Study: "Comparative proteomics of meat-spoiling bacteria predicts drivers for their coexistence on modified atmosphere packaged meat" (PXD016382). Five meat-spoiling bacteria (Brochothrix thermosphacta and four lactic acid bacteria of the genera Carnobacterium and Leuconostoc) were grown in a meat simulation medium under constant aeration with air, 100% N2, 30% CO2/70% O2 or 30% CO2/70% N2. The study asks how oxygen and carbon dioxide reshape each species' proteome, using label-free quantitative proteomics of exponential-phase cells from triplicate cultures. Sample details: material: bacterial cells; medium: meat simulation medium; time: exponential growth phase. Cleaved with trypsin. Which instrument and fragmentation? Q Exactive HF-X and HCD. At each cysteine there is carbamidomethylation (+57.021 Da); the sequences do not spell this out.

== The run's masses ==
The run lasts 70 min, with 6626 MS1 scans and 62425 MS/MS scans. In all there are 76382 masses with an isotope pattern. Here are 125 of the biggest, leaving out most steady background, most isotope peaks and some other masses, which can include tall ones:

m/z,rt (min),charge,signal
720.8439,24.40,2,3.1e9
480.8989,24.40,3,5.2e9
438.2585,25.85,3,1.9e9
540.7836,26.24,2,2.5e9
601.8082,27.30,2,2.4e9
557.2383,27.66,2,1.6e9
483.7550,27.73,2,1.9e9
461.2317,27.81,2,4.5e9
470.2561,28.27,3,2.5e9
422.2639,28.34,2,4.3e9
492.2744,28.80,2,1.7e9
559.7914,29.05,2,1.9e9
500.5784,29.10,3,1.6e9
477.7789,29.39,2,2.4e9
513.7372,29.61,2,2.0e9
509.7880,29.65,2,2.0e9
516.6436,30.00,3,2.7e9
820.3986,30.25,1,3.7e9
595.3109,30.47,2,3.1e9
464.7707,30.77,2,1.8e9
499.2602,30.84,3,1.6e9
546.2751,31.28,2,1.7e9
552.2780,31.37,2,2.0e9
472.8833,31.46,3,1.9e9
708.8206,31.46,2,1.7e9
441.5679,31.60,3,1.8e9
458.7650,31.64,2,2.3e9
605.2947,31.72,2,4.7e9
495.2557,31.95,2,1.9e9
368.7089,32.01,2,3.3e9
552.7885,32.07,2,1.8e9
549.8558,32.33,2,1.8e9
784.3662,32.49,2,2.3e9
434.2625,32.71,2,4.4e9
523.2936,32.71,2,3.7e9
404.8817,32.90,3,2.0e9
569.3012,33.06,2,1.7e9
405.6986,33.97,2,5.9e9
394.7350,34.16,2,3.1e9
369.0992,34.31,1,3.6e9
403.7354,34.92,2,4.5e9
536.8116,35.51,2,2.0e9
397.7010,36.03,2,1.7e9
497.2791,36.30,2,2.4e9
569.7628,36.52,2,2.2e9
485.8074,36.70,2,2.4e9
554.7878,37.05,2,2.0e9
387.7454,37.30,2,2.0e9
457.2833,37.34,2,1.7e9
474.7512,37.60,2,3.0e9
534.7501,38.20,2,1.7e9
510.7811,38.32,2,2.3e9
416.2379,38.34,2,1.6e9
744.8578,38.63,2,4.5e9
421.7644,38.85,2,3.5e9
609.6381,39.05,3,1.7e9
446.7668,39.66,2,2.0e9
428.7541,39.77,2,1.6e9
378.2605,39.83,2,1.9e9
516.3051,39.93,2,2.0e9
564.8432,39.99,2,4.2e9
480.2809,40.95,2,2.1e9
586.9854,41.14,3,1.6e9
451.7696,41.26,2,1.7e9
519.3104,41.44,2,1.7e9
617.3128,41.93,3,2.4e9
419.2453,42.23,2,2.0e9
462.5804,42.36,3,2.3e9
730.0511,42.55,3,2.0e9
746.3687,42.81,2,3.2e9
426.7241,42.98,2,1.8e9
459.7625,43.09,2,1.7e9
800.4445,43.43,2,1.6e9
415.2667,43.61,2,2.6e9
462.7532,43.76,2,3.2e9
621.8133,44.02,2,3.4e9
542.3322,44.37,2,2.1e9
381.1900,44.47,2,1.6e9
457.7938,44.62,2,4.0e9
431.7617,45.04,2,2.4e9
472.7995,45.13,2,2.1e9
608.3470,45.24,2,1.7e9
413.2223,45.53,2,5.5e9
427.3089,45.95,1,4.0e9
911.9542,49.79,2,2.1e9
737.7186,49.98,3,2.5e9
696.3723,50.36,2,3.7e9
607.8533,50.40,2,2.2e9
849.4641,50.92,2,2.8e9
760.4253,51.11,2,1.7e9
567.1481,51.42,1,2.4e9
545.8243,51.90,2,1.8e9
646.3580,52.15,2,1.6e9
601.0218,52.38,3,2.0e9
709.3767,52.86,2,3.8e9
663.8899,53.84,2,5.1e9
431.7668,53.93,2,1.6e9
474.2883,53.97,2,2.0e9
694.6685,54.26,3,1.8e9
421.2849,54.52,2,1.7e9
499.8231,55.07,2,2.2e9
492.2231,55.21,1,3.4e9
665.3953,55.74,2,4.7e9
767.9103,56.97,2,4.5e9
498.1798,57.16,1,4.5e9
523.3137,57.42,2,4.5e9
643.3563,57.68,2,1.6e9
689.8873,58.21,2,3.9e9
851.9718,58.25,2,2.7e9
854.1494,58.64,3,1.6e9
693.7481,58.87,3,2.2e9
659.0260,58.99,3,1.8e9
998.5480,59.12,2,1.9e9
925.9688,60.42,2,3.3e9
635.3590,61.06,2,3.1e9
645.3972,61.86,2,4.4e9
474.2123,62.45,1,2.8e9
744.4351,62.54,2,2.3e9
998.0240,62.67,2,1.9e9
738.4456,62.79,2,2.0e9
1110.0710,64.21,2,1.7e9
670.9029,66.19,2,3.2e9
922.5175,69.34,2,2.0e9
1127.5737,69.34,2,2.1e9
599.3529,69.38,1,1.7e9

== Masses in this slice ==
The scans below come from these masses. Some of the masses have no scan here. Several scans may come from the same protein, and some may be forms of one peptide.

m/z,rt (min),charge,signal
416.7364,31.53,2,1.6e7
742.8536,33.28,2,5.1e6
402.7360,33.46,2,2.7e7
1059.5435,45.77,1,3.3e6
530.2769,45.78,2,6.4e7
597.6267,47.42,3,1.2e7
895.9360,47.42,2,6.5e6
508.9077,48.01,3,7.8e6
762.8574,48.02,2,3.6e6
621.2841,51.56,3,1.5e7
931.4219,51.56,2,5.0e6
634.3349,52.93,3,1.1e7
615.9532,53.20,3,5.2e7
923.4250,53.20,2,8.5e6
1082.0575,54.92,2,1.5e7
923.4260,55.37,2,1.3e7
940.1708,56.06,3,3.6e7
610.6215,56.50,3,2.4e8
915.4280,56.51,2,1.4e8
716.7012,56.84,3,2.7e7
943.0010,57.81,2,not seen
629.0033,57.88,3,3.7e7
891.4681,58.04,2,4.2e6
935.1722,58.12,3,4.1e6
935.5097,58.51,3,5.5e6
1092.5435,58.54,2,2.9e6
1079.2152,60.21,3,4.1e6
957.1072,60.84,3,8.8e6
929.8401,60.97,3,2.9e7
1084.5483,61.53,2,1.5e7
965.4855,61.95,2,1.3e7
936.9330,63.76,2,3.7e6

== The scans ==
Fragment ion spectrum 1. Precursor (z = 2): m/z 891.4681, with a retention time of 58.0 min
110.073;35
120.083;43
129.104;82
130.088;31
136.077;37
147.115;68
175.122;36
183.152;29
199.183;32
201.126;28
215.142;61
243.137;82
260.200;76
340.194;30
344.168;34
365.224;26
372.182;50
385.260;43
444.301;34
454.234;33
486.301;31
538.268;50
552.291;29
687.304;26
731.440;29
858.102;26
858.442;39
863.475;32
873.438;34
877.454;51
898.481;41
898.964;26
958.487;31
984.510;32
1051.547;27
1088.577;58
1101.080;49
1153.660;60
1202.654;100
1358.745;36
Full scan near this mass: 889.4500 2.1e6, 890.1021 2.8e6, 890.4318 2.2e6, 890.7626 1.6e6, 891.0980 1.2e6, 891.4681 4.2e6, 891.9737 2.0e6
ID: YLM[+15.9949]GVGSADSLIDGVIR - 90%
From: Queuine tRNA-ribosyltransferase (tgt, A0AAW9JUL5)
Peak assignments: 175.122 [y1] | 444.301 [y4] | 1202.654 [y12] | 1358.745 [y14] | 136.077 [immonium Y]

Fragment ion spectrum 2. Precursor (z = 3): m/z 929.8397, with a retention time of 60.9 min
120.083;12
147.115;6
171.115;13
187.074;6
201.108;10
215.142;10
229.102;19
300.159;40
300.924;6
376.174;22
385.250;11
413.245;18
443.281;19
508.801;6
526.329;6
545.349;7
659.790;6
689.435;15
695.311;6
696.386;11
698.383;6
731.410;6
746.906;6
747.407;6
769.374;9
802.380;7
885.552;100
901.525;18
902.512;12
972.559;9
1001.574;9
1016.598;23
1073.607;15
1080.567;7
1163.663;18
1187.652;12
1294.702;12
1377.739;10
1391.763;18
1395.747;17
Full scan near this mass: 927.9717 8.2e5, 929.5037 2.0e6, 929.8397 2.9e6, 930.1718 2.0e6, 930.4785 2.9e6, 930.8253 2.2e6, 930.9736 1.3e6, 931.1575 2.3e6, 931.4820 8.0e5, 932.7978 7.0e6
ID: LGEIITPHGTFQTPMFMPVGTLATVK picked at isotope +1 - 90%
From: Queuine tRNA-ribosyltransferase (tgt, A0AAW9JUL5)
Peak assignments: 147.115 [y1] | 689.435 [y7] | 885.552 [y9] | 443.281 [y9++] | 1016.598 [y10] | 508.801 [y10++] | 1163.663 [y11] | 1391.763 [y13] | 696.386 [y13++] | 1080.567 [y20++] | 171.115 [b2] | 300.159 [b3] | 413.245 [b4] | 526.329 [b5] | 1294.702 [b12] | 1395.747 [b13] | 698.383 [b13++] | 746.906 [b14++] | 1377.739 [b13-H2O] | 385.250 [a4] | 187.074 [internal GE] | 201.108 [internal PM-CO] | 215.142 [internal IT] | 229.102 [internal PM] | 376.174 [internal PMF] | 120.083 [immonium F] | 747.407 [b14++ M+1]

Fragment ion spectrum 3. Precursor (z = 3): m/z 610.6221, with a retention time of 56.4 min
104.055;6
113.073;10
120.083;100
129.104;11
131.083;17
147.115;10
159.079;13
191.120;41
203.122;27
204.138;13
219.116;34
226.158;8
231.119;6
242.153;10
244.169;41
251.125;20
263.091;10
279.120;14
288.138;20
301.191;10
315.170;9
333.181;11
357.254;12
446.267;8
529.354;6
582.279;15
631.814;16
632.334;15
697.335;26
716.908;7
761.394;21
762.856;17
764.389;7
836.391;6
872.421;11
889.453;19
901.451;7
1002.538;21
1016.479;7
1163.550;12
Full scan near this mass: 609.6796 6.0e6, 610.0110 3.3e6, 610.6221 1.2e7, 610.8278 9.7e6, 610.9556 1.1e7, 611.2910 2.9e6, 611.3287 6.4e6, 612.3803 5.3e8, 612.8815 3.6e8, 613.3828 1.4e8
ID: GTFMMVFDHYEDLPK - 99%
From: Elongation factor G (fusA, A0AAW9K0S9)
Peak assignments: 147.115 [y1] | 244.169 [y2] | 357.254 [y3] | 764.389 [y6] | 901.451 [y7] | 1016.479 [y8] | 1163.550 [y9] | 582.279 [y9++] | 631.814 [y10++] | 697.335 [y11++] | 762.856 [y12++] | 836.391 [y13++] | 159.079 [b2] | 129.104 [y1-H2O] | 226.158 [y2-H2O] | 288.138 [b3-H2O] | 131.083 [a2] | 203.122 [internal MV-CO] | 231.119 [internal MV] | 251.125 [internal FM-CO] | 263.091 [internal MM] | 279.120 [internal FM] | 104.055 [immonium M] | 120.083 [immonium F]
Probable co-eluting peptide: AFLQEWIEGK/2 at m/z 610.83, with 204.138 [y2] | 219.116 [b2] | 333.181 [y3] | 446.267 [y4] | 761.394 [y6] | 889.453 [y7] | 1002.538 [y8]

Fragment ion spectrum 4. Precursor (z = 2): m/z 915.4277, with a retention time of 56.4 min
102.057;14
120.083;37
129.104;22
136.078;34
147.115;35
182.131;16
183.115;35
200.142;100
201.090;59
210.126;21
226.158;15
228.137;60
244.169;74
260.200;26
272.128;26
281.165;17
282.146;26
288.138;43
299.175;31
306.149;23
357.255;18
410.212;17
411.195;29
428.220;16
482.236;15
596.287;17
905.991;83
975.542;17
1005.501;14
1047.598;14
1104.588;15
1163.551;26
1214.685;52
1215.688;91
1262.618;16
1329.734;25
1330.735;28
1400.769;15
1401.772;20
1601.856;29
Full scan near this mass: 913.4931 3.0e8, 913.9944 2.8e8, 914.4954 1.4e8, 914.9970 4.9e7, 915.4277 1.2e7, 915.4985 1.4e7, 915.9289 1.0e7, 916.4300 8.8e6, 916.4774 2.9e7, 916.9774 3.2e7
Same neutral mass as scan 3, in a different charge state and at about the same time. Shared peaks include that scan's y1, y2, y3 and y9.
ID: GTFMMVFDHYEDLPK - 90%
From: Elongation factor G (fusA, A0AAW9K0S9)
Peak assignments: 147.115 [y1] | 244.169 [y2] | 357.255 [y3] | 1163.551 [y9] | 1262.618 [y10] | 306.149 [b3] | 129.104 [y1-H2O] | 226.158 [y2-H2O] | 288.138 [b3-H2O] | 102.057 [immonium E] | 120.083 [immonium F] | 136.078 [immonium Y]

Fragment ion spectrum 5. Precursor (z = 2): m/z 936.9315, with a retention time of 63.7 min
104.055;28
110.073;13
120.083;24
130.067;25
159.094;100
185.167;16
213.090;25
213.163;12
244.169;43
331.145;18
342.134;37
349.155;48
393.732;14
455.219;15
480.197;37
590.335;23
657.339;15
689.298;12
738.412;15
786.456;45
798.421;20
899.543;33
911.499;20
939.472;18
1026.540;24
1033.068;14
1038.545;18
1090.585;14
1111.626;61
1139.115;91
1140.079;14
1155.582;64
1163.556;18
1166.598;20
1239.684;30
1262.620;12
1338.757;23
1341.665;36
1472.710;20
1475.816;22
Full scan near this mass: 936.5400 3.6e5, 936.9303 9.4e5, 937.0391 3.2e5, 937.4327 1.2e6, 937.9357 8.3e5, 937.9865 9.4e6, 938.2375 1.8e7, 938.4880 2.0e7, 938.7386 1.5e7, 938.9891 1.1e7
ID: [+43.0058]-GTFMMVFDHYEDLPK - 40%
From: Elongation factor G (fusA, A0AAW9K0S9), if the peptide is right
Peak assignments: 244.169 [y2] | 1163.556 [y9] | 1262.620 [y10] | 349.155 [b3] | 480.197 [b4] | 331.145 [b3-H2O] | 455.219 [internal EDLP] | 104.055 [immonium M] | 110.073 [immonium H] | 120.083 [immonium F]

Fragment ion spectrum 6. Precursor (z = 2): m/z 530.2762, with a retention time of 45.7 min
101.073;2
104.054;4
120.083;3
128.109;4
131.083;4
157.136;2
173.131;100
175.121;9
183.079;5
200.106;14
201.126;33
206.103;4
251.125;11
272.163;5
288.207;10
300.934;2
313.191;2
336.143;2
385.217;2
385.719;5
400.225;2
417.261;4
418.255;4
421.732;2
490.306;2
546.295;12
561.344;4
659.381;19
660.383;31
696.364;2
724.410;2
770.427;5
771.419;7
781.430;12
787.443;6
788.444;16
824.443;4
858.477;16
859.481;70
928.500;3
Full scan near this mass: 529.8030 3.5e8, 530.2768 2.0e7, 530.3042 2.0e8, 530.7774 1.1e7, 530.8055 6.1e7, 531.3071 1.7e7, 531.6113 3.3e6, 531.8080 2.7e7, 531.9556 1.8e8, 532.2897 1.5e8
ID: MFGYATTLR - 90%
From: Elongation factor G (fusA, A0AAW9K0S9)
Peak assignments: 175.121 [y1] | 288.207 [y2] | 490.306 [y4] | 561.344 [y5] | 724.410 [y6] | 781.430 [y7] | 928.500 [y8] | 336.143 [b3] | 251.125 [a2] | 104.054 [immonium M] | 120.083 [immonium F]

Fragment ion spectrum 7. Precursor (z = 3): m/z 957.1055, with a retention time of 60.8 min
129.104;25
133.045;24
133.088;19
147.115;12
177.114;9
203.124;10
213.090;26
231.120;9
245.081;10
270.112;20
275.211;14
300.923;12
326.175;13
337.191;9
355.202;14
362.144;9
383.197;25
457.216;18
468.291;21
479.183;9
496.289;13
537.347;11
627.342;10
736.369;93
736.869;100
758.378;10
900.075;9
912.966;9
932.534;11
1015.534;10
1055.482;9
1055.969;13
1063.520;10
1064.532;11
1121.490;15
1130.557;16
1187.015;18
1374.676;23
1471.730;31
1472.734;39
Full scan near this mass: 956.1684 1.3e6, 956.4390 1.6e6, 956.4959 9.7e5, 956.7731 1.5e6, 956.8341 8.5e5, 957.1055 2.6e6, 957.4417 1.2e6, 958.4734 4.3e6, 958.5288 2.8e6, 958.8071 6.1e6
ID: LGPDIMMSFDECPPFDESFDYVKK picked at isotope +2 - 90%
From: Queuine tRNA-ribosyltransferase (tgt, A0AAW9JUL5)
Peak assignments: 147.115 [y1] | 275.211 [y2] | 537.347 [y4] | 1130.557 [y9] | 1374.676 [y11] | 1471.730 [y12] | 736.369 [y12++] | 1055.482 [y17++] | 383.197 [b4] | 129.104 [y1-H2O] | 355.202 [a4] | 270.112 [internal GPD] | 326.175 [internal PDI] | 457.216 [internal PDIM] | 479.183 [internal SFDE] | 133.045 [immonium C(cam)] | 736.869 [y12++ M+1] | 1472.734 [y12 M+1]

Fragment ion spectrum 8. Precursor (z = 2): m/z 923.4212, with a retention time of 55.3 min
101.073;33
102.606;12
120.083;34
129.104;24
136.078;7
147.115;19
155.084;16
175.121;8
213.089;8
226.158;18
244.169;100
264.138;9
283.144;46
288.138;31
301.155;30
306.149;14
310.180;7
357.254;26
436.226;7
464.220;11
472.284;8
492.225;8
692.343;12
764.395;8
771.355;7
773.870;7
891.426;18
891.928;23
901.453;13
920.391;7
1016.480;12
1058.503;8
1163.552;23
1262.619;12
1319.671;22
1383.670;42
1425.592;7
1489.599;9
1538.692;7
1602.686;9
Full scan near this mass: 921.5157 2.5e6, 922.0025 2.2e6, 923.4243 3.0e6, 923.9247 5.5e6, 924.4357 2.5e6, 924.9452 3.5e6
Relative to scan 3, the neutral mass is about 15.98 Da heavier. Recurring here: that scan's y1, y2, y3, y6, y7, y8 and y9.
ID: GTFMM[+15.9949]VFDHYEDLPK - 60%; alternatively GTFM[+15.9949]MVFDHYEDLPK - 30%
From: Elongation factor G (fusA, A0AAW9K0S9)
Peak assignments (top candidate): 147.115 [y1] | 244.169 [y2] | 357.254 [y3] | 472.284 [y4] | 764.395 [y6] | 901.453 [y7] | 1016.480 [y8] | 1163.552 [y9] | 1262.619 [y10] | 306.149 [b3] | 1489.599 [b12] | 1602.686 [b13] | 129.104 [y1-H2O] | 226.158 [y2-H2O] | 288.138 [b3-H2O] | 1425.592 [b12-CH4SO] | 1538.692 [b13-CH4SO] | 891.426 [prec-CH4SO++] | 120.083 [immonium F] | 136.078 [immonium Y] | 891.928 [prec-CH4SO++ M+1]
Probable co-eluting peptide: ATQYPDIEMM[+15.9949]DILYK/2 at m/z 923.94, with 301.155 [b3] | 310.180 [y2] | 464.220 [b4] | 1058.503 [y8] | 1383.670 [y11]

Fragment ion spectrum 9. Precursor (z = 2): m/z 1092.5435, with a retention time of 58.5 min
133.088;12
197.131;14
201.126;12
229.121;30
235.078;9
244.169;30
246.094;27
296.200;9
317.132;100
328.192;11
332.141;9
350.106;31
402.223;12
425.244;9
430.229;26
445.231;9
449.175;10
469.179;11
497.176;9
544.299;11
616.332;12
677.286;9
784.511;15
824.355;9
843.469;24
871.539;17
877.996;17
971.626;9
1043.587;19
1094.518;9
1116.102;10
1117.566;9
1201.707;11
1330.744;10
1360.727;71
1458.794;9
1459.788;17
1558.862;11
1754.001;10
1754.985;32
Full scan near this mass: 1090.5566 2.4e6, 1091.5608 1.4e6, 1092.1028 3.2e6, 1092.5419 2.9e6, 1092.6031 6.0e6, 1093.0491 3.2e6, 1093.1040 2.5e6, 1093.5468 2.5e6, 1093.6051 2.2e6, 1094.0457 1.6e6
ID: DLVSM[+15.9949]DFPGYSIGGLSVGEPK - 90%
From: Queuine tRNA-ribosyltransferase (tgt, A0AAW9JUL5)
Peak assignments: 244.169 [y2] | 430.229 [y4] | 616.332 [y6] | 843.469 [y9] | 1043.587 [y11] | 1360.727 [y14] | 229.121 [b2] | 328.192 [b3] | 677.286 [b6] | 824.355 [b7] | 201.126 [a2] | 350.106 [internal SM[+15.9949]D] | 449.175 [internal VSM[+15.9949]D] | 497.176 [internal SM[+15.9949]DF]

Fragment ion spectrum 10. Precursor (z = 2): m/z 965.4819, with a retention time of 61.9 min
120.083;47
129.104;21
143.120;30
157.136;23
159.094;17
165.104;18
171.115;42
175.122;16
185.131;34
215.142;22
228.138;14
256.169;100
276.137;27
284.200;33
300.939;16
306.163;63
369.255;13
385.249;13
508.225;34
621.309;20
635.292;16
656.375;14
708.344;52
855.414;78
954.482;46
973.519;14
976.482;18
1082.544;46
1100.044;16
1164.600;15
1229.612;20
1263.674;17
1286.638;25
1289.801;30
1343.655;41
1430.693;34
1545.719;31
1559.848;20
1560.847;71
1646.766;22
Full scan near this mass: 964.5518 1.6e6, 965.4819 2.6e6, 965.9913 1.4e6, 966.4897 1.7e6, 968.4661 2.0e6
ID: GILTDSGGFQVFSLSDMR - 99%
From: Queuine tRNA-ribosyltransferase (tgt, A0AAW9JUL5)
Peak assignments: 175.122 [y1] | 306.163 [y2] | 508.225 [y4] | 621.309 [y5] | 708.344 [y6] | 855.414 [y7] | 954.482 [y8] | 1082.544 [y9] | 1229.612 [y10] | 1286.638 [y11] | 1343.655 [y12] | 1430.693 [y13] | 1545.719 [y14] | 1646.766 [y15] | 171.115 [b2] | 284.200 [b3] | 385.249 [b4] | 976.482 [b10] | 143.120 [a2] | 215.142 [internal LT] | 228.138 [internal QV] | 276.137 [internal FQ] | 120.083 [immonium F]

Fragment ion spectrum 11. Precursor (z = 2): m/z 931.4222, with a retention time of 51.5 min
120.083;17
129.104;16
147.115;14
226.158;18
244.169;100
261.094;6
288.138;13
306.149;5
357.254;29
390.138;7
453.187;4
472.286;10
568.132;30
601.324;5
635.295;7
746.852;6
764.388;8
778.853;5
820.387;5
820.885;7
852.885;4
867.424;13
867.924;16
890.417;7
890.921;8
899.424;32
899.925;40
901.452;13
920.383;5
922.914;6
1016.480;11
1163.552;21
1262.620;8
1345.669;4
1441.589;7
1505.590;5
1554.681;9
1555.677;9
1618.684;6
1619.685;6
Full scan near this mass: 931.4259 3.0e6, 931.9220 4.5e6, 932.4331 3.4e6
Relative to scan 3, this peptide measures about 31.99 Da heavier. Shared peaks include scan 3's y1, y2, y3, y6, y7, y8 and y9. Shifted by that mass, divided by the ion's charge: scan 3's y12++ to 778.853.
ID: GTFM[+15.9949]M[+15.9949]VFDHYEDLPK - 99%
From: Elongation factor G (fusA, A0AAW9K0S9)
Peak assignments: 147.115 [y1] | 244.169 [y2] | 357.254 [y3] | 472.286 [y4] | 601.324 [y5] | 764.388 [y6] | 901.452 [y7] | 1016.480 [y8] | 1163.552 [y9] | 1262.620 [y10] | 778.853 [y12++] | 306.149 [b3] | 453.187 [b4] | 1505.590 [b12] | 1618.684 [b13] | 129.104 [y1-H2O] | 226.158 [y2-H2O] | 746.852 [y12-CH4SO++] | 288.138 [b3-H2O] | 635.295 [b6-CH4SO] | 1441.589 [b12-CH4SO] | 1554.681 [b13-CH4SO] | 899.424 [prec-CH4SO++] | 922.914 [prec-NH3++] | 120.083 [immonium F] | 899.925 [prec-CH4SO++ M+1] | 1555.677 [b13-CH4SO M+1] | 1619.685 [b13 M+1]

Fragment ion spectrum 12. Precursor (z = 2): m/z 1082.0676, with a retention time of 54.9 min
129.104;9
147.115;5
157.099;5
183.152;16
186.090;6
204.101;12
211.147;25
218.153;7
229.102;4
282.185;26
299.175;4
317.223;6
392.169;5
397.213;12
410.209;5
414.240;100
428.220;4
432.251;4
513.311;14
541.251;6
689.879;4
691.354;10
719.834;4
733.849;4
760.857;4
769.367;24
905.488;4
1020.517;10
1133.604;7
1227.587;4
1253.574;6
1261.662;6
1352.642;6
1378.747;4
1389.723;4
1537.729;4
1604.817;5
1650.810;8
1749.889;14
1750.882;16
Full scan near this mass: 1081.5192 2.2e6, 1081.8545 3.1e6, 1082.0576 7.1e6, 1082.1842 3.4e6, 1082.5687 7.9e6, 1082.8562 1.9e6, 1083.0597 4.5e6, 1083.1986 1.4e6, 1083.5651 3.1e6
ID: VEGMEAHGNSQIVNAIVPLAN - 90%
From: Elongation factor G (fusA, A0AAW9K0S9)
Peak assignments: 204.101 [y2] | 414.240 [y4] | 513.311 [y5] | 1253.574 [b12] | 1352.642 [b13] | 733.849 [b14++] | 1537.729 [b15] | 769.367 [b15++] | 1650.810 [b16] | 1749.889 [b17] | 186.090 [y2-H2O] | 299.175 [y3-H2O] | 397.213 [y4-NH3] | 760.857 [b15-NH3++] | 183.152 [internal PL-CO] | 211.147 [internal PL] | 282.185 [internal PLA] | 1750.882 [b17 M+1]

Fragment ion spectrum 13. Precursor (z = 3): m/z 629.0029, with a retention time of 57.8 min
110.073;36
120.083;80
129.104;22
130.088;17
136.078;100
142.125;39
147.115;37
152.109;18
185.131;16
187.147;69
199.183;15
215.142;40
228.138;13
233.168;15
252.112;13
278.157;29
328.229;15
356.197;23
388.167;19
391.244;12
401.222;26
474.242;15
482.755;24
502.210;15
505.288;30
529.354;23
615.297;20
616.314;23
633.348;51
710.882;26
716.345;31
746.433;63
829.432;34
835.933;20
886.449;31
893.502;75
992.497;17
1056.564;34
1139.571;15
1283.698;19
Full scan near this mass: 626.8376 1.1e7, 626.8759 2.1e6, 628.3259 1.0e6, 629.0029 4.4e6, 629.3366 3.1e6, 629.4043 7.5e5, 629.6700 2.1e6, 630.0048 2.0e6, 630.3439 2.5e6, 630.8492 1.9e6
ID: LTSYHNLYFLQNLMK - 99%
From: Queuine tRNA-ribosyltransferase (tgt, A0AAW9JUL5)
Peak assignments: 147.115 [y1] | 278.157 [y2] | 391.244 [y3] | 505.288 [y4] | 633.348 [y5] | 746.433 [y6] | 893.502 [y7] | 1056.564 [y8] | 1283.698 [y10] | 710.882 [y11++] | 835.933 [y13++] | 886.449 [y14++] | 215.142 [b2] | 716.345 [b6] | 829.432 [b7] | 992.497 [b8] | 1139.571 [b9] | 129.104 [y1-H2O] | 130.088 [y1-NH3] | 187.147 [a2] | 228.138 [internal NL] | 252.112 [internal HN] | 356.197 [internal LQN] | 388.167 [internal SYH] | 502.210 [internal SYHN] | 110.073 [immonium H] | 120.083 [immonium F] | 136.078 [immonium Y]

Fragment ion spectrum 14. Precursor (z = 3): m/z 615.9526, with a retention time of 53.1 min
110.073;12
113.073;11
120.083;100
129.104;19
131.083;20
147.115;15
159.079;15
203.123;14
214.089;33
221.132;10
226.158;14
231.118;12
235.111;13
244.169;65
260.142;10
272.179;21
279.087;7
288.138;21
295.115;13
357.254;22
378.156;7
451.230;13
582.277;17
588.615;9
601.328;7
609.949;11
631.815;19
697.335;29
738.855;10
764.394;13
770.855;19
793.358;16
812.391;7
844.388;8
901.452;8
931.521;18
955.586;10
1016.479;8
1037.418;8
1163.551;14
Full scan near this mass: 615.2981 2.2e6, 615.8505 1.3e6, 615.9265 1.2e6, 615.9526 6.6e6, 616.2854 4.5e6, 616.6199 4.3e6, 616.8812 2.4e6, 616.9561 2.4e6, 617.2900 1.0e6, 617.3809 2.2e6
Relative to scan 11, this peptide measures about 15.99 Da lighter. Recurring here: scan 11's y1, y2, y3, y5, y6, y7, y8 and y9. Moved by the same mass, divided by the ion's charge: scan 11's y12++ to 770.855.
ID: GTFM[+15.9949]MVFDHYEDLPK - 90%; alternatively GTFMM[+15.9949]VFDHYEDLPK - 5%
From: Elongation factor G (fusA, A0AAW9K0S9)
Peak assignments (top candidate): 147.115 [y1] | 244.169 [y2] | 357.254 [y3] | 601.328 [y5] | 764.394 [y6] | 901.452 [y7] | 451.230 [y7++] | 1016.479 [y8] | 1163.551 [y9] | 582.277 [y9++] | 631.815 [y10++] | 697.335 [y11++] | 770.855 [y12++] | 844.388 [y13++] | 159.079 [b2] | 129.104 [y1-H2O] | 226.158 [y2-H2O] | 738.855 [y12-CH4SO++] | 812.391 [y13-CH4SO++] | 288.138 [b3-H2O] | 131.083 [a2] | 609.949 [prec-H2O+++] | 203.123 [internal MV-CO] | 231.118 [internal MV] | 279.087 [internal M[+15.9949]M] | 295.115 [internal FM[+15.9949]] | 378.156 [internal M[+15.9949]MV] | 110.073 [immonium H] | 120.083 [immonium F]

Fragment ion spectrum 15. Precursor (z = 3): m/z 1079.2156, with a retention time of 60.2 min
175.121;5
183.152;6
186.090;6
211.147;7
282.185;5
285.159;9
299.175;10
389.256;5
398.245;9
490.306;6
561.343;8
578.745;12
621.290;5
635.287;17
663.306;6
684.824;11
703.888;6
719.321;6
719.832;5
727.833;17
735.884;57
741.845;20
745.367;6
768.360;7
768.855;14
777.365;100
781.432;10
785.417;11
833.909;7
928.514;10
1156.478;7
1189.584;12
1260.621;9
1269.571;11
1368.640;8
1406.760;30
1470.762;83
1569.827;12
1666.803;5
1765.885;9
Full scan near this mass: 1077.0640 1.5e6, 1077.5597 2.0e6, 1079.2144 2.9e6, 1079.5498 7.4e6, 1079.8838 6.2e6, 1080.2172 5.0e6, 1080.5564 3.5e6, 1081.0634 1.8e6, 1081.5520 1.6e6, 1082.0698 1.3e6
Against scan 6, the neutral mass is about 2176.09 Da heavier. Shared peaks include scan 6's y1, y4, y5 and y7.
ID: VEGM[+15.9949]EAHGNSQIVNAIVPLANM[+15.9949]FGYATTLR - 90%
From: Elongation factor G (fusA, A0AAW9K0S9)
Peak assignments: 175.121 [y1] | 389.256 [y3] | 490.306 [y4] | 561.343 [y5] | 781.432 [y7] | 1189.584 [y10] | 1260.621 [y11] | 1470.762 [y13] | 735.884 [y13++] | 1569.827 [y14] | 785.417 [y14++] | 1156.478 [b11] | 578.745 [b11++] | 1269.571 [b12] | 635.287 [b12++] | 1368.640 [b13] | 684.824 [b13++] | 741.845 [b14++] | 777.365 [b15++] | 1666.803 [b16] | 833.909 [b16++] | 1765.885 [b17] | 1406.760 [y13-CH4SO] | 703.888 [y13-CH4SO++] | 768.360 [b15-H2O++] | 768.855 [b15-NH3++] | 183.152 [internal PL-CO] | 186.090 [internal NA] | 211.147 [internal PL] | 282.185 [internal PLA] | 285.159 [internal VNA] | 299.175 [internal NAI] | 398.245 [internal IVNA]

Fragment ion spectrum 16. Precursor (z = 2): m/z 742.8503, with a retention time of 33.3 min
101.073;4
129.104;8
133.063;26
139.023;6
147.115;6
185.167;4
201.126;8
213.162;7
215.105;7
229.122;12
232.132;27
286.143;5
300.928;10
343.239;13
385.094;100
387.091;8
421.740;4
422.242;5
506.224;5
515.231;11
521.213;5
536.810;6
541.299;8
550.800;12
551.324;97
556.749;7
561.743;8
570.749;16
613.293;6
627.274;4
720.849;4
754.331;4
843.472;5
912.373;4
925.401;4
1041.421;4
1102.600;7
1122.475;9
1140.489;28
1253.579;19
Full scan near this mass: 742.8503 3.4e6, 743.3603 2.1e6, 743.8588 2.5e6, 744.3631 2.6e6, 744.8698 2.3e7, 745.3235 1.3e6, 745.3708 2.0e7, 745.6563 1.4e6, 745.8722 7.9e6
ID: VEGMEAHGNSQIVN - 99%
From: Elongation factor G (fusA, A0AAW9K0S9)
Peak assignments: 133.063 [y1] | 232.132 [y2] | 229.122 [b2] | 286.143 [b3] | 754.331 [b7] | 925.401 [b9] | 1140.489 [b11] | 570.749 [b11++] | 1253.579 [b12] | 215.105 [y2-NH3] | 1122.475 [b11-H2O] | 561.743 [b11-H2O++] | 201.126 [a2] | 101.073 [immonium Q]

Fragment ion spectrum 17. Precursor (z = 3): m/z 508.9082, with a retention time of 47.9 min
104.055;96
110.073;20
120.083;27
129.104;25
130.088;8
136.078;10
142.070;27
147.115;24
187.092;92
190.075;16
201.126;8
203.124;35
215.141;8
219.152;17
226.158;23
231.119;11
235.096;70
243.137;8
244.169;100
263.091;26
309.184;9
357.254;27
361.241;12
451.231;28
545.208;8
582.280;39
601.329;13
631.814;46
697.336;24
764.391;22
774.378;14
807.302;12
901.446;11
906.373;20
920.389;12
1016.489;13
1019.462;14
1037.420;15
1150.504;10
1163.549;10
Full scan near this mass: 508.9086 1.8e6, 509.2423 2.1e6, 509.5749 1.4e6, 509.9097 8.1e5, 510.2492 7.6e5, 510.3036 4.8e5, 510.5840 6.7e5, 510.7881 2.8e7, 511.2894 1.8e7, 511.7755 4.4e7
Relative to scan 4, this peptide measures about 305.14 Da lighter. Shared peaks include scan 4's y1, y2, y3 and y9.
ID: MMVFDHYEDLPK - 99%
From: Elongation factor G (fusA, A0AAW9K0S9)
Peak assignments: 147.115 [y1] | 244.169 [y2] | 357.254 [y3] | 601.329 [y5] | 764.391 [y6] | 901.446 [y7] | 451.231 [y7++] | 1016.489 [y8] | 1163.549 [y9] | 582.280 [y9++] | 631.814 [y10++] | 697.336 [y11++] | 263.091 [b2] | 129.104 [y1-H2O] | 130.088 [y1-NH3] | 226.158 [y2-H2O] | 906.373 [b7-H2O] | 235.096 [a2] | 203.124 [internal MV-CO] | 231.119 [internal MV] | 545.208 [internal DHYE] | 104.055 [immonium M] | 110.073 [immonium H] | 120.083 [immonium F] | 136.078 [immonium Y]

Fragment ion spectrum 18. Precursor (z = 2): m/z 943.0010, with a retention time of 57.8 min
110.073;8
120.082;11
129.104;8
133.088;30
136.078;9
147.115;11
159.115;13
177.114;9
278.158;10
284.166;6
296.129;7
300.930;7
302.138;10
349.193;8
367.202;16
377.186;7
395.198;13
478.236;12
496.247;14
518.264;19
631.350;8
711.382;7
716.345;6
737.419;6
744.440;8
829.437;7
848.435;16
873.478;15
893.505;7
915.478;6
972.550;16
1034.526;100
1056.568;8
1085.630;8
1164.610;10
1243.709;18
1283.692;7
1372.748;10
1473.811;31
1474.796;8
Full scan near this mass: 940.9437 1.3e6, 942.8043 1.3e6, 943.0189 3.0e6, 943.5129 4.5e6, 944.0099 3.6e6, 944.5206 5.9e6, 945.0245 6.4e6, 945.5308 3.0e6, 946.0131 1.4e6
Same neutral mass as scan 13, at another charge and at about the same time. The peaks in common include scan 13's b6, b7, y1, y2, y7, y8 and y10.
ID: LTSYHNLYFLQNLMK - 90%
From: Queuine tRNA-ribosyltransferase (tgt, A0AAW9JUL5)
Peak assignments: 147.115 [y1] | 278.158 [y2] | 893.505 [y7] | 1056.568 [y8] | 1283.692 [y10] | 716.345 [b6] | 829.437 [b7] | 129.104 [y1-H2O] | 284.166 [b3-H2O] | 110.073 [immonium H] | 120.082 [immonium F] | 136.078 [immonium Y]

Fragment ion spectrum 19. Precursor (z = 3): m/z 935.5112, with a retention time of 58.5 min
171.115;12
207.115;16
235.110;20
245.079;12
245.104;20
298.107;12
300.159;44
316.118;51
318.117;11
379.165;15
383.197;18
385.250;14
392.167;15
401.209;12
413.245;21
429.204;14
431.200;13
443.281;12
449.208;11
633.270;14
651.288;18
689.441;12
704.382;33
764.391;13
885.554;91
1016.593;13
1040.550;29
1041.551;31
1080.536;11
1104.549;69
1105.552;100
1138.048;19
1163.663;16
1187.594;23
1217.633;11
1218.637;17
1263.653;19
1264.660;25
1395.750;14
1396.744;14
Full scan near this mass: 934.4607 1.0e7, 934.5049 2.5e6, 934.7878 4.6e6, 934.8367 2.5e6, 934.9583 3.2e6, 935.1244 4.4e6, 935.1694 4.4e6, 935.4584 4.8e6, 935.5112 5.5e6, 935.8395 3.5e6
ID: LGEIITPHGTFQTPM[+15.9949]FMPVGTLATVK picked at isotope +2 - 90%
From: Queuine tRNA-ribosyltransferase (tgt, A0AAW9JUL5)
Peak assignments: 885.554 [y9] | 443.281 [y9++] | 1016.593 [y10] | 1163.663 [y11] | 704.382 [y13++] | 171.115 [b2] | 300.159 [b3] | 413.245 [b4] | 1395.750 [b13] | 385.250 [a4] | 392.167 [internal PM[+15.9949]F] | 1396.744 [b13 M+1]

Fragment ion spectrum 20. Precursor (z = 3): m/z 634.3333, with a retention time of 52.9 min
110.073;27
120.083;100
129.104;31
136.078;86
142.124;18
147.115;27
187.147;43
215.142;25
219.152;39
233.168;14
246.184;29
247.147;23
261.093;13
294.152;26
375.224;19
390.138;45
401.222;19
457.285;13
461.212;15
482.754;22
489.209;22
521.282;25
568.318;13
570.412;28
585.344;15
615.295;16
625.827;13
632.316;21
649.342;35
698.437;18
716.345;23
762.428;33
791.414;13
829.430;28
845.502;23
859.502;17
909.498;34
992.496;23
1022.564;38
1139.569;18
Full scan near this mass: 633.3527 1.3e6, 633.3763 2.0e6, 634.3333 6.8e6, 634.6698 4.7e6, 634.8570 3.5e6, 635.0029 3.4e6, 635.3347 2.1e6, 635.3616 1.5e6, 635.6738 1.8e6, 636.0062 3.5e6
Relative to scan 18, the neutral mass is about 15.99 Da heavier. Recurring here: scan 18's b6, b7 and y1. Moved by the same mass: scan 18's y2 to 294.152, y7 to 909.498.
ID: LTSYHNLYFLQNLM[+15.9949]K - 99%
From: Queuine tRNA-ribosyltransferase (tgt, A0AAW9JUL5)
Peak assignments: 147.115 [y1] | 294.152 [y2] | 521.282 [y4] | 649.342 [y5] | 762.428 [y6] | 909.498 [y7] | 215.142 [b2] | 716.345 [b6] | 829.430 [b7] | 992.496 [b8] | 1139.569 [b9] | 129.104 [y1-H2O] | 457.285 [y4-CH4SO] | 585.344 [y5-CH4SO] | 632.316 [y5-NH3] | 845.502 [y7-CH4SO] | 187.147 [a2] | 110.073 [immonium H] | 120.083 [immonium F] | 136.078 [immonium Y]

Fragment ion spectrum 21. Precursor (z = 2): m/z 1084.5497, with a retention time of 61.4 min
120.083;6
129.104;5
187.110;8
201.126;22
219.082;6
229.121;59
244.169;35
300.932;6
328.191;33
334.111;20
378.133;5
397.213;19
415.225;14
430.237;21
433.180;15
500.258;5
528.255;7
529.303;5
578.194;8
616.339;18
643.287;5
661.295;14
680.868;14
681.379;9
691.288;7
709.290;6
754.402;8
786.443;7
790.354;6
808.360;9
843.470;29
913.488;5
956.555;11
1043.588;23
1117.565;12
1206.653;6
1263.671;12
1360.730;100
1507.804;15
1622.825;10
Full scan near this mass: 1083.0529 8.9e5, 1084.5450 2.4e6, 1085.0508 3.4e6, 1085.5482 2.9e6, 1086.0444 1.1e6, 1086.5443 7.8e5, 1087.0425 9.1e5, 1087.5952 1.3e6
Relative to scan 9, this peptide measures about 15.99 Da lighter. Recurring here: that scan's b2, b3, y2, y4, y6, y9, y11 and y14. Shifted by that mass: that scan's b6 to 661.295, b7 to 808.360.
ID: DLVSMDFPGYSIGGLSVGEPK - 99%
From: Queuine tRNA-ribosyltransferase (tgt, A0AAW9JUL5)
Peak assignments: 244.169 [y2] | 430.237 [y4] | 529.303 [y5] | 616.339 [y6] | 786.443 [y8] | 843.470 [y9] | 956.555 [y10] | 1043.588 [y11] | 1206.653 [y12] | 1263.671 [y13] | 1360.730 [y14] | 680.868 [y14++] | 1507.804 [y15] | 754.402 [y15++] | 1622.825 [y16] | 229.121 [b2] | 328.191 [b3] | 415.225 [b4] | 661.295 [b6] | 808.360 [b7] | 129.104 [y1-H2O] | 397.213 [b4-H2O] | 528.255 [b5-H2O] | 643.287 [b6-H2O] | 790.354 [b7-H2O] | 201.126 [a2] | 187.110 [internal VS] | 219.082 [internal SM] | 334.111 [internal SMD] | 433.180 [internal VSMD] | 120.083 [immonium F]

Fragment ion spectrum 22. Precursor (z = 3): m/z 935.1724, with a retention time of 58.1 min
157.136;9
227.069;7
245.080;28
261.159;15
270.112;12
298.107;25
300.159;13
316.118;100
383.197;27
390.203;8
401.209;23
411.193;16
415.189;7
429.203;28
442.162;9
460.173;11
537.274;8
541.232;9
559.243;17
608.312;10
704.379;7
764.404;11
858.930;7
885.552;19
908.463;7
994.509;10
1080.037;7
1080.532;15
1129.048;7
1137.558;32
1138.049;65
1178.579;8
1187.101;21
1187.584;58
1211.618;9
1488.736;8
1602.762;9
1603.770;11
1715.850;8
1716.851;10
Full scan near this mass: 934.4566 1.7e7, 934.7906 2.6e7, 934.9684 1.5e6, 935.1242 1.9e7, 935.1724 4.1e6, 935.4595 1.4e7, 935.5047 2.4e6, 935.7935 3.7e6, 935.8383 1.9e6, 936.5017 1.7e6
ID: LGEIITPHGTFQTPM[+15.9949]FMPVGTLATVK picked at isotope +1 - 10%; alternatively LGEIITPHGTFQTPMFM[+15.9949]PVGTLATVK picked at isotope +1 - 10%
From: Queuine tRNA-ribosyltransferase (tgt, A0AAW9JUL5), if the peptide is right
Peak assignments (top candidate): 885.552 [y9] | 704.379 [y13++] | 300.159 [b3] | 1080.037 [y20-NH3++] | 1187.101 [y22-NH3++] | 1080.532 [y20-NH3++ M+1]

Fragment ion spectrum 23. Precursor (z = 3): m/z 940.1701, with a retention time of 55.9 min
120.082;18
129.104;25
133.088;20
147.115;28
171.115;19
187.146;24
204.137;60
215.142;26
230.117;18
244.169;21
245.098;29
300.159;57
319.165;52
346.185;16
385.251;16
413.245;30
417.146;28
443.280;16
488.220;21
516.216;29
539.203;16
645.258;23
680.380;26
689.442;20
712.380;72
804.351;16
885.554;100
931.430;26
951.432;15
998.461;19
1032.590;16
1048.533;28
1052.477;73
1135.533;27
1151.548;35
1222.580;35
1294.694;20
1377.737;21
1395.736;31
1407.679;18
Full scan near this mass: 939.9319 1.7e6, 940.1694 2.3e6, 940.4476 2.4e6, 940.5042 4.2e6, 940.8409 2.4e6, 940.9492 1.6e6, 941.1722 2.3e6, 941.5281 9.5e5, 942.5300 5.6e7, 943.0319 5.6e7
ID: LGEIITPHGTFQTPM[+15.9949]FM[+15.9949]PVGTLATVK - 90%
From: Queuine tRNA-ribosyltransferase (tgt, A0AAW9JUL5)
Peak assignments: 147.115 [y1] | 885.554 [y9] | 443.280 [y9++] | 1032.590 [y10] | 712.380 [y13++] | 171.115 [b2] | 300.159 [b3] | 413.245 [b4] | 1294.694 [b12] | 1395.736 [b13] | 129.104 [y1-H2O] | 680.380 [y13-CH4SO++] | 1377.737 [b13-H2O] | 385.251 [a4] | 539.203 [internal PM[+15.9949]FM[+15.9949]] | 120.082 [immonium F]

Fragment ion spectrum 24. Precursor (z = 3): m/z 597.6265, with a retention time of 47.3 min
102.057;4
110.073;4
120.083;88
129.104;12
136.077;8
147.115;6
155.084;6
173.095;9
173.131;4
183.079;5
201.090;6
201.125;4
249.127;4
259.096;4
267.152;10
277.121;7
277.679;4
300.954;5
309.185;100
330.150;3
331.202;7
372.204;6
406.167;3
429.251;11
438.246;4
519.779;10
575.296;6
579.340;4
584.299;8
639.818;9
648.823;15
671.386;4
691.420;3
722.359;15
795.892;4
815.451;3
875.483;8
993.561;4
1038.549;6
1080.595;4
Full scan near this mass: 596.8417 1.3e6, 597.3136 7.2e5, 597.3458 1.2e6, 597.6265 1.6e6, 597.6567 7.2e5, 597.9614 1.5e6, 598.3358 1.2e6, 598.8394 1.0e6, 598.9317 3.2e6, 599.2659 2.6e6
ID: EAFFEEYGFNKPNAK - 99%
From: Queuine tRNA-ribosyltransferase (tgt, A0AAW9JUL5)
Peak assignments: 147.115 [y1] | 429.251 [y4] | 671.386 [y6] | 875.483 [y8] | 438.246 [y8++] | 1038.549 [y9] | 519.779 [y9++] | 584.299 [y10++] | 648.823 [y11++] | 722.359 [y12++] | 795.892 [y13++] | 201.090 [b2] | 129.104 [y1-H2O] | 201.125 [y2-NH3] | 575.296 [y10-H2O++] | 639.818 [y11-H2O++] | 183.079 [b2-H2O] | 330.150 [b3-H2O] | 102.057 [a1] | 173.095 [a2] | 249.127 [internal FE-CO] | 259.096 [internal EE] | 277.121 [internal FE] | 406.167 [internal FEE] | 120.083 [immonium F] | 136.077 [immonium Y]

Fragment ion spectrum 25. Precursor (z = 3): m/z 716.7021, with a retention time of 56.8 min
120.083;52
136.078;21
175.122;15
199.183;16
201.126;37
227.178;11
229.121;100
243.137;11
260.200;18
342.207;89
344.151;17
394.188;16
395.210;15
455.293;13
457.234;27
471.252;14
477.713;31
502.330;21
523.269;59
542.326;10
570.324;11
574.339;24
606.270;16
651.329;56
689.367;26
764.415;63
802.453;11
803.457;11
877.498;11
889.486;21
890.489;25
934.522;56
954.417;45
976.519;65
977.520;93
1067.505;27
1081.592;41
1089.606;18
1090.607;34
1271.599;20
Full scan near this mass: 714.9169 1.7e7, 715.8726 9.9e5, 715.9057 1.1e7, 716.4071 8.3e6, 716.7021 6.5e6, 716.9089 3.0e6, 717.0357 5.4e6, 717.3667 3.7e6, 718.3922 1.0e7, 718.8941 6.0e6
ID: AHANPDYQGLFGIIQGAGYR - 99%
From: Queuine tRNA-ribosyltransferase (tgt, A0AAW9JUL5)
Peak assignments: 175.122 [y1] | 395.210 [y3] | 523.269 [y5] | 651.329 [y6] | 764.415 [y7] | 877.498 [y8] | 934.522 [y9] | 1081.592 [y10] | 394.188 [b4] | 606.270 [b6] | 954.417 [b9] | 477.713 [b9++] | 1067.505 [b10] | 1271.599 [b12] | 199.183 [internal II-CO] | 227.178 [internal II] | 120.083 [immonium F] | 136.078 [immonium Y]

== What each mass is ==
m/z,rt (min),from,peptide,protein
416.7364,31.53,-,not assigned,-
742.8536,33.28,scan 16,VEGMEAHGNSQIVN,fusA
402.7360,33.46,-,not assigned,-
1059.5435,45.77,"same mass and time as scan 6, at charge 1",MFGYATTLR,fusA
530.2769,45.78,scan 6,MFGYATTLR,fusA
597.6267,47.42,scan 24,EAFFEEYGFNKPNAK,tgt
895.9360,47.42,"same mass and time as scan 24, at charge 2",EAFFEEYGFNKPNAK,tgt
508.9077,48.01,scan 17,MMVFDHYEDLPK,fusA
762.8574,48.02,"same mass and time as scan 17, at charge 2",MMVFDHYEDLPK,fusA
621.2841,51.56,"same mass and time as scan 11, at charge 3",GTFM[+15.9949]M[+15.9949]VFDHYEDLPK,fusA
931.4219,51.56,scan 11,GTFM[+15.9949]M[+15.9949]VFDHYEDLPK,fusA
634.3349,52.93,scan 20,LTSYHNLYFLQNLM[+15.9949]K,tgt
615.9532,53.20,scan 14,GTFM[+15.9949]MVFDHYEDLPK (site uncertain),fusA
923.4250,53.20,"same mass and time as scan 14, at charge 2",GTFM[+15.9949]MVFDHYEDLPK (site uncertain),fusA
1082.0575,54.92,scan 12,VEGMEAHGNSQIVNAIVPLAN,fusA
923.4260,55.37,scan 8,GTFMM[+15.9949]VFDHYEDLPK (site uncertain),fusA
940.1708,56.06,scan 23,LGEIITPHGTFQTPM[+15.9949]FM[+15.9949]PVGTLATVK,tgt
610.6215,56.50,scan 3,GTFMMVFDHYEDLPK,fusA
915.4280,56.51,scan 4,GTFMMVFDHYEDLPK,fusA
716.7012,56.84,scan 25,AHANPDYQGLFGIIQGAGYR,tgt
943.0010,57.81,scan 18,LTSYHNLYFLQNLMK,tgt
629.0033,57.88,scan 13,LTSYHNLYFLQNLMK,tgt
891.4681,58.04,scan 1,YLM[+15.9949]GVGSADSLIDGVIR,tgt
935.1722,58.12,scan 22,LGEIITPHGTFQTPM[+15.9949]FMPVGTLATVK picked at isotope +1 (only a guess),"tgt, if the peptide is right"
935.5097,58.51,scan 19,LGEIITPHGTFQTPM[+15.9949]FMPVGTLATVK picked at isotope +2,tgt
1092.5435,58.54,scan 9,DLVSM[+15.9949]DFPGYSIGGLSVGEPK,tgt
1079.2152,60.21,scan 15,VEGM[+15.9949]EAHGNSQIVNAIVPLANM[+15.9949]FGYATTLR,fusA
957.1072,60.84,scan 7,LGPDIMMSFDECPPFDESFDYVKK picked at isotope +2,tgt
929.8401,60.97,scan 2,LGEIITPHGTFQTPMFMPVGTLATVK picked at isotope +1,tgt
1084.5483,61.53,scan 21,DLVSMDFPGYSIGGLSVGEPK,tgt
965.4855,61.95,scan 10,GILTDSGGFQVFSLSDMR,tgt
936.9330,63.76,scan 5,[+43.0058]-GTFMMVFDHYEDLPK (only a guess),"fusA, if the peptide is right"

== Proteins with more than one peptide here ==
- Scans 1, 2, 7, 9, 10, 13, 18, 19, 20, 21, 23, 24 and 25: 8 peptides of Queuine tRNA-ribosyltransferase (tgt, A0AAW9JUL5). These scans cover residues 21-46, 92-109, 141-164, 179-198, 207-227, 248-264, 335-349 and 365-379 of its 381 residues. Scan 22 may belong here too.
- Scans 3, 4, 6, 8, 11, 12, 14, 15, 16 and 17: 6 peptides of Elongation factor G (fusA, A0AAW9K0S9). These scans cover residues 630-659 and 666-680 of its 694 residues. Scan 5 may belong here too.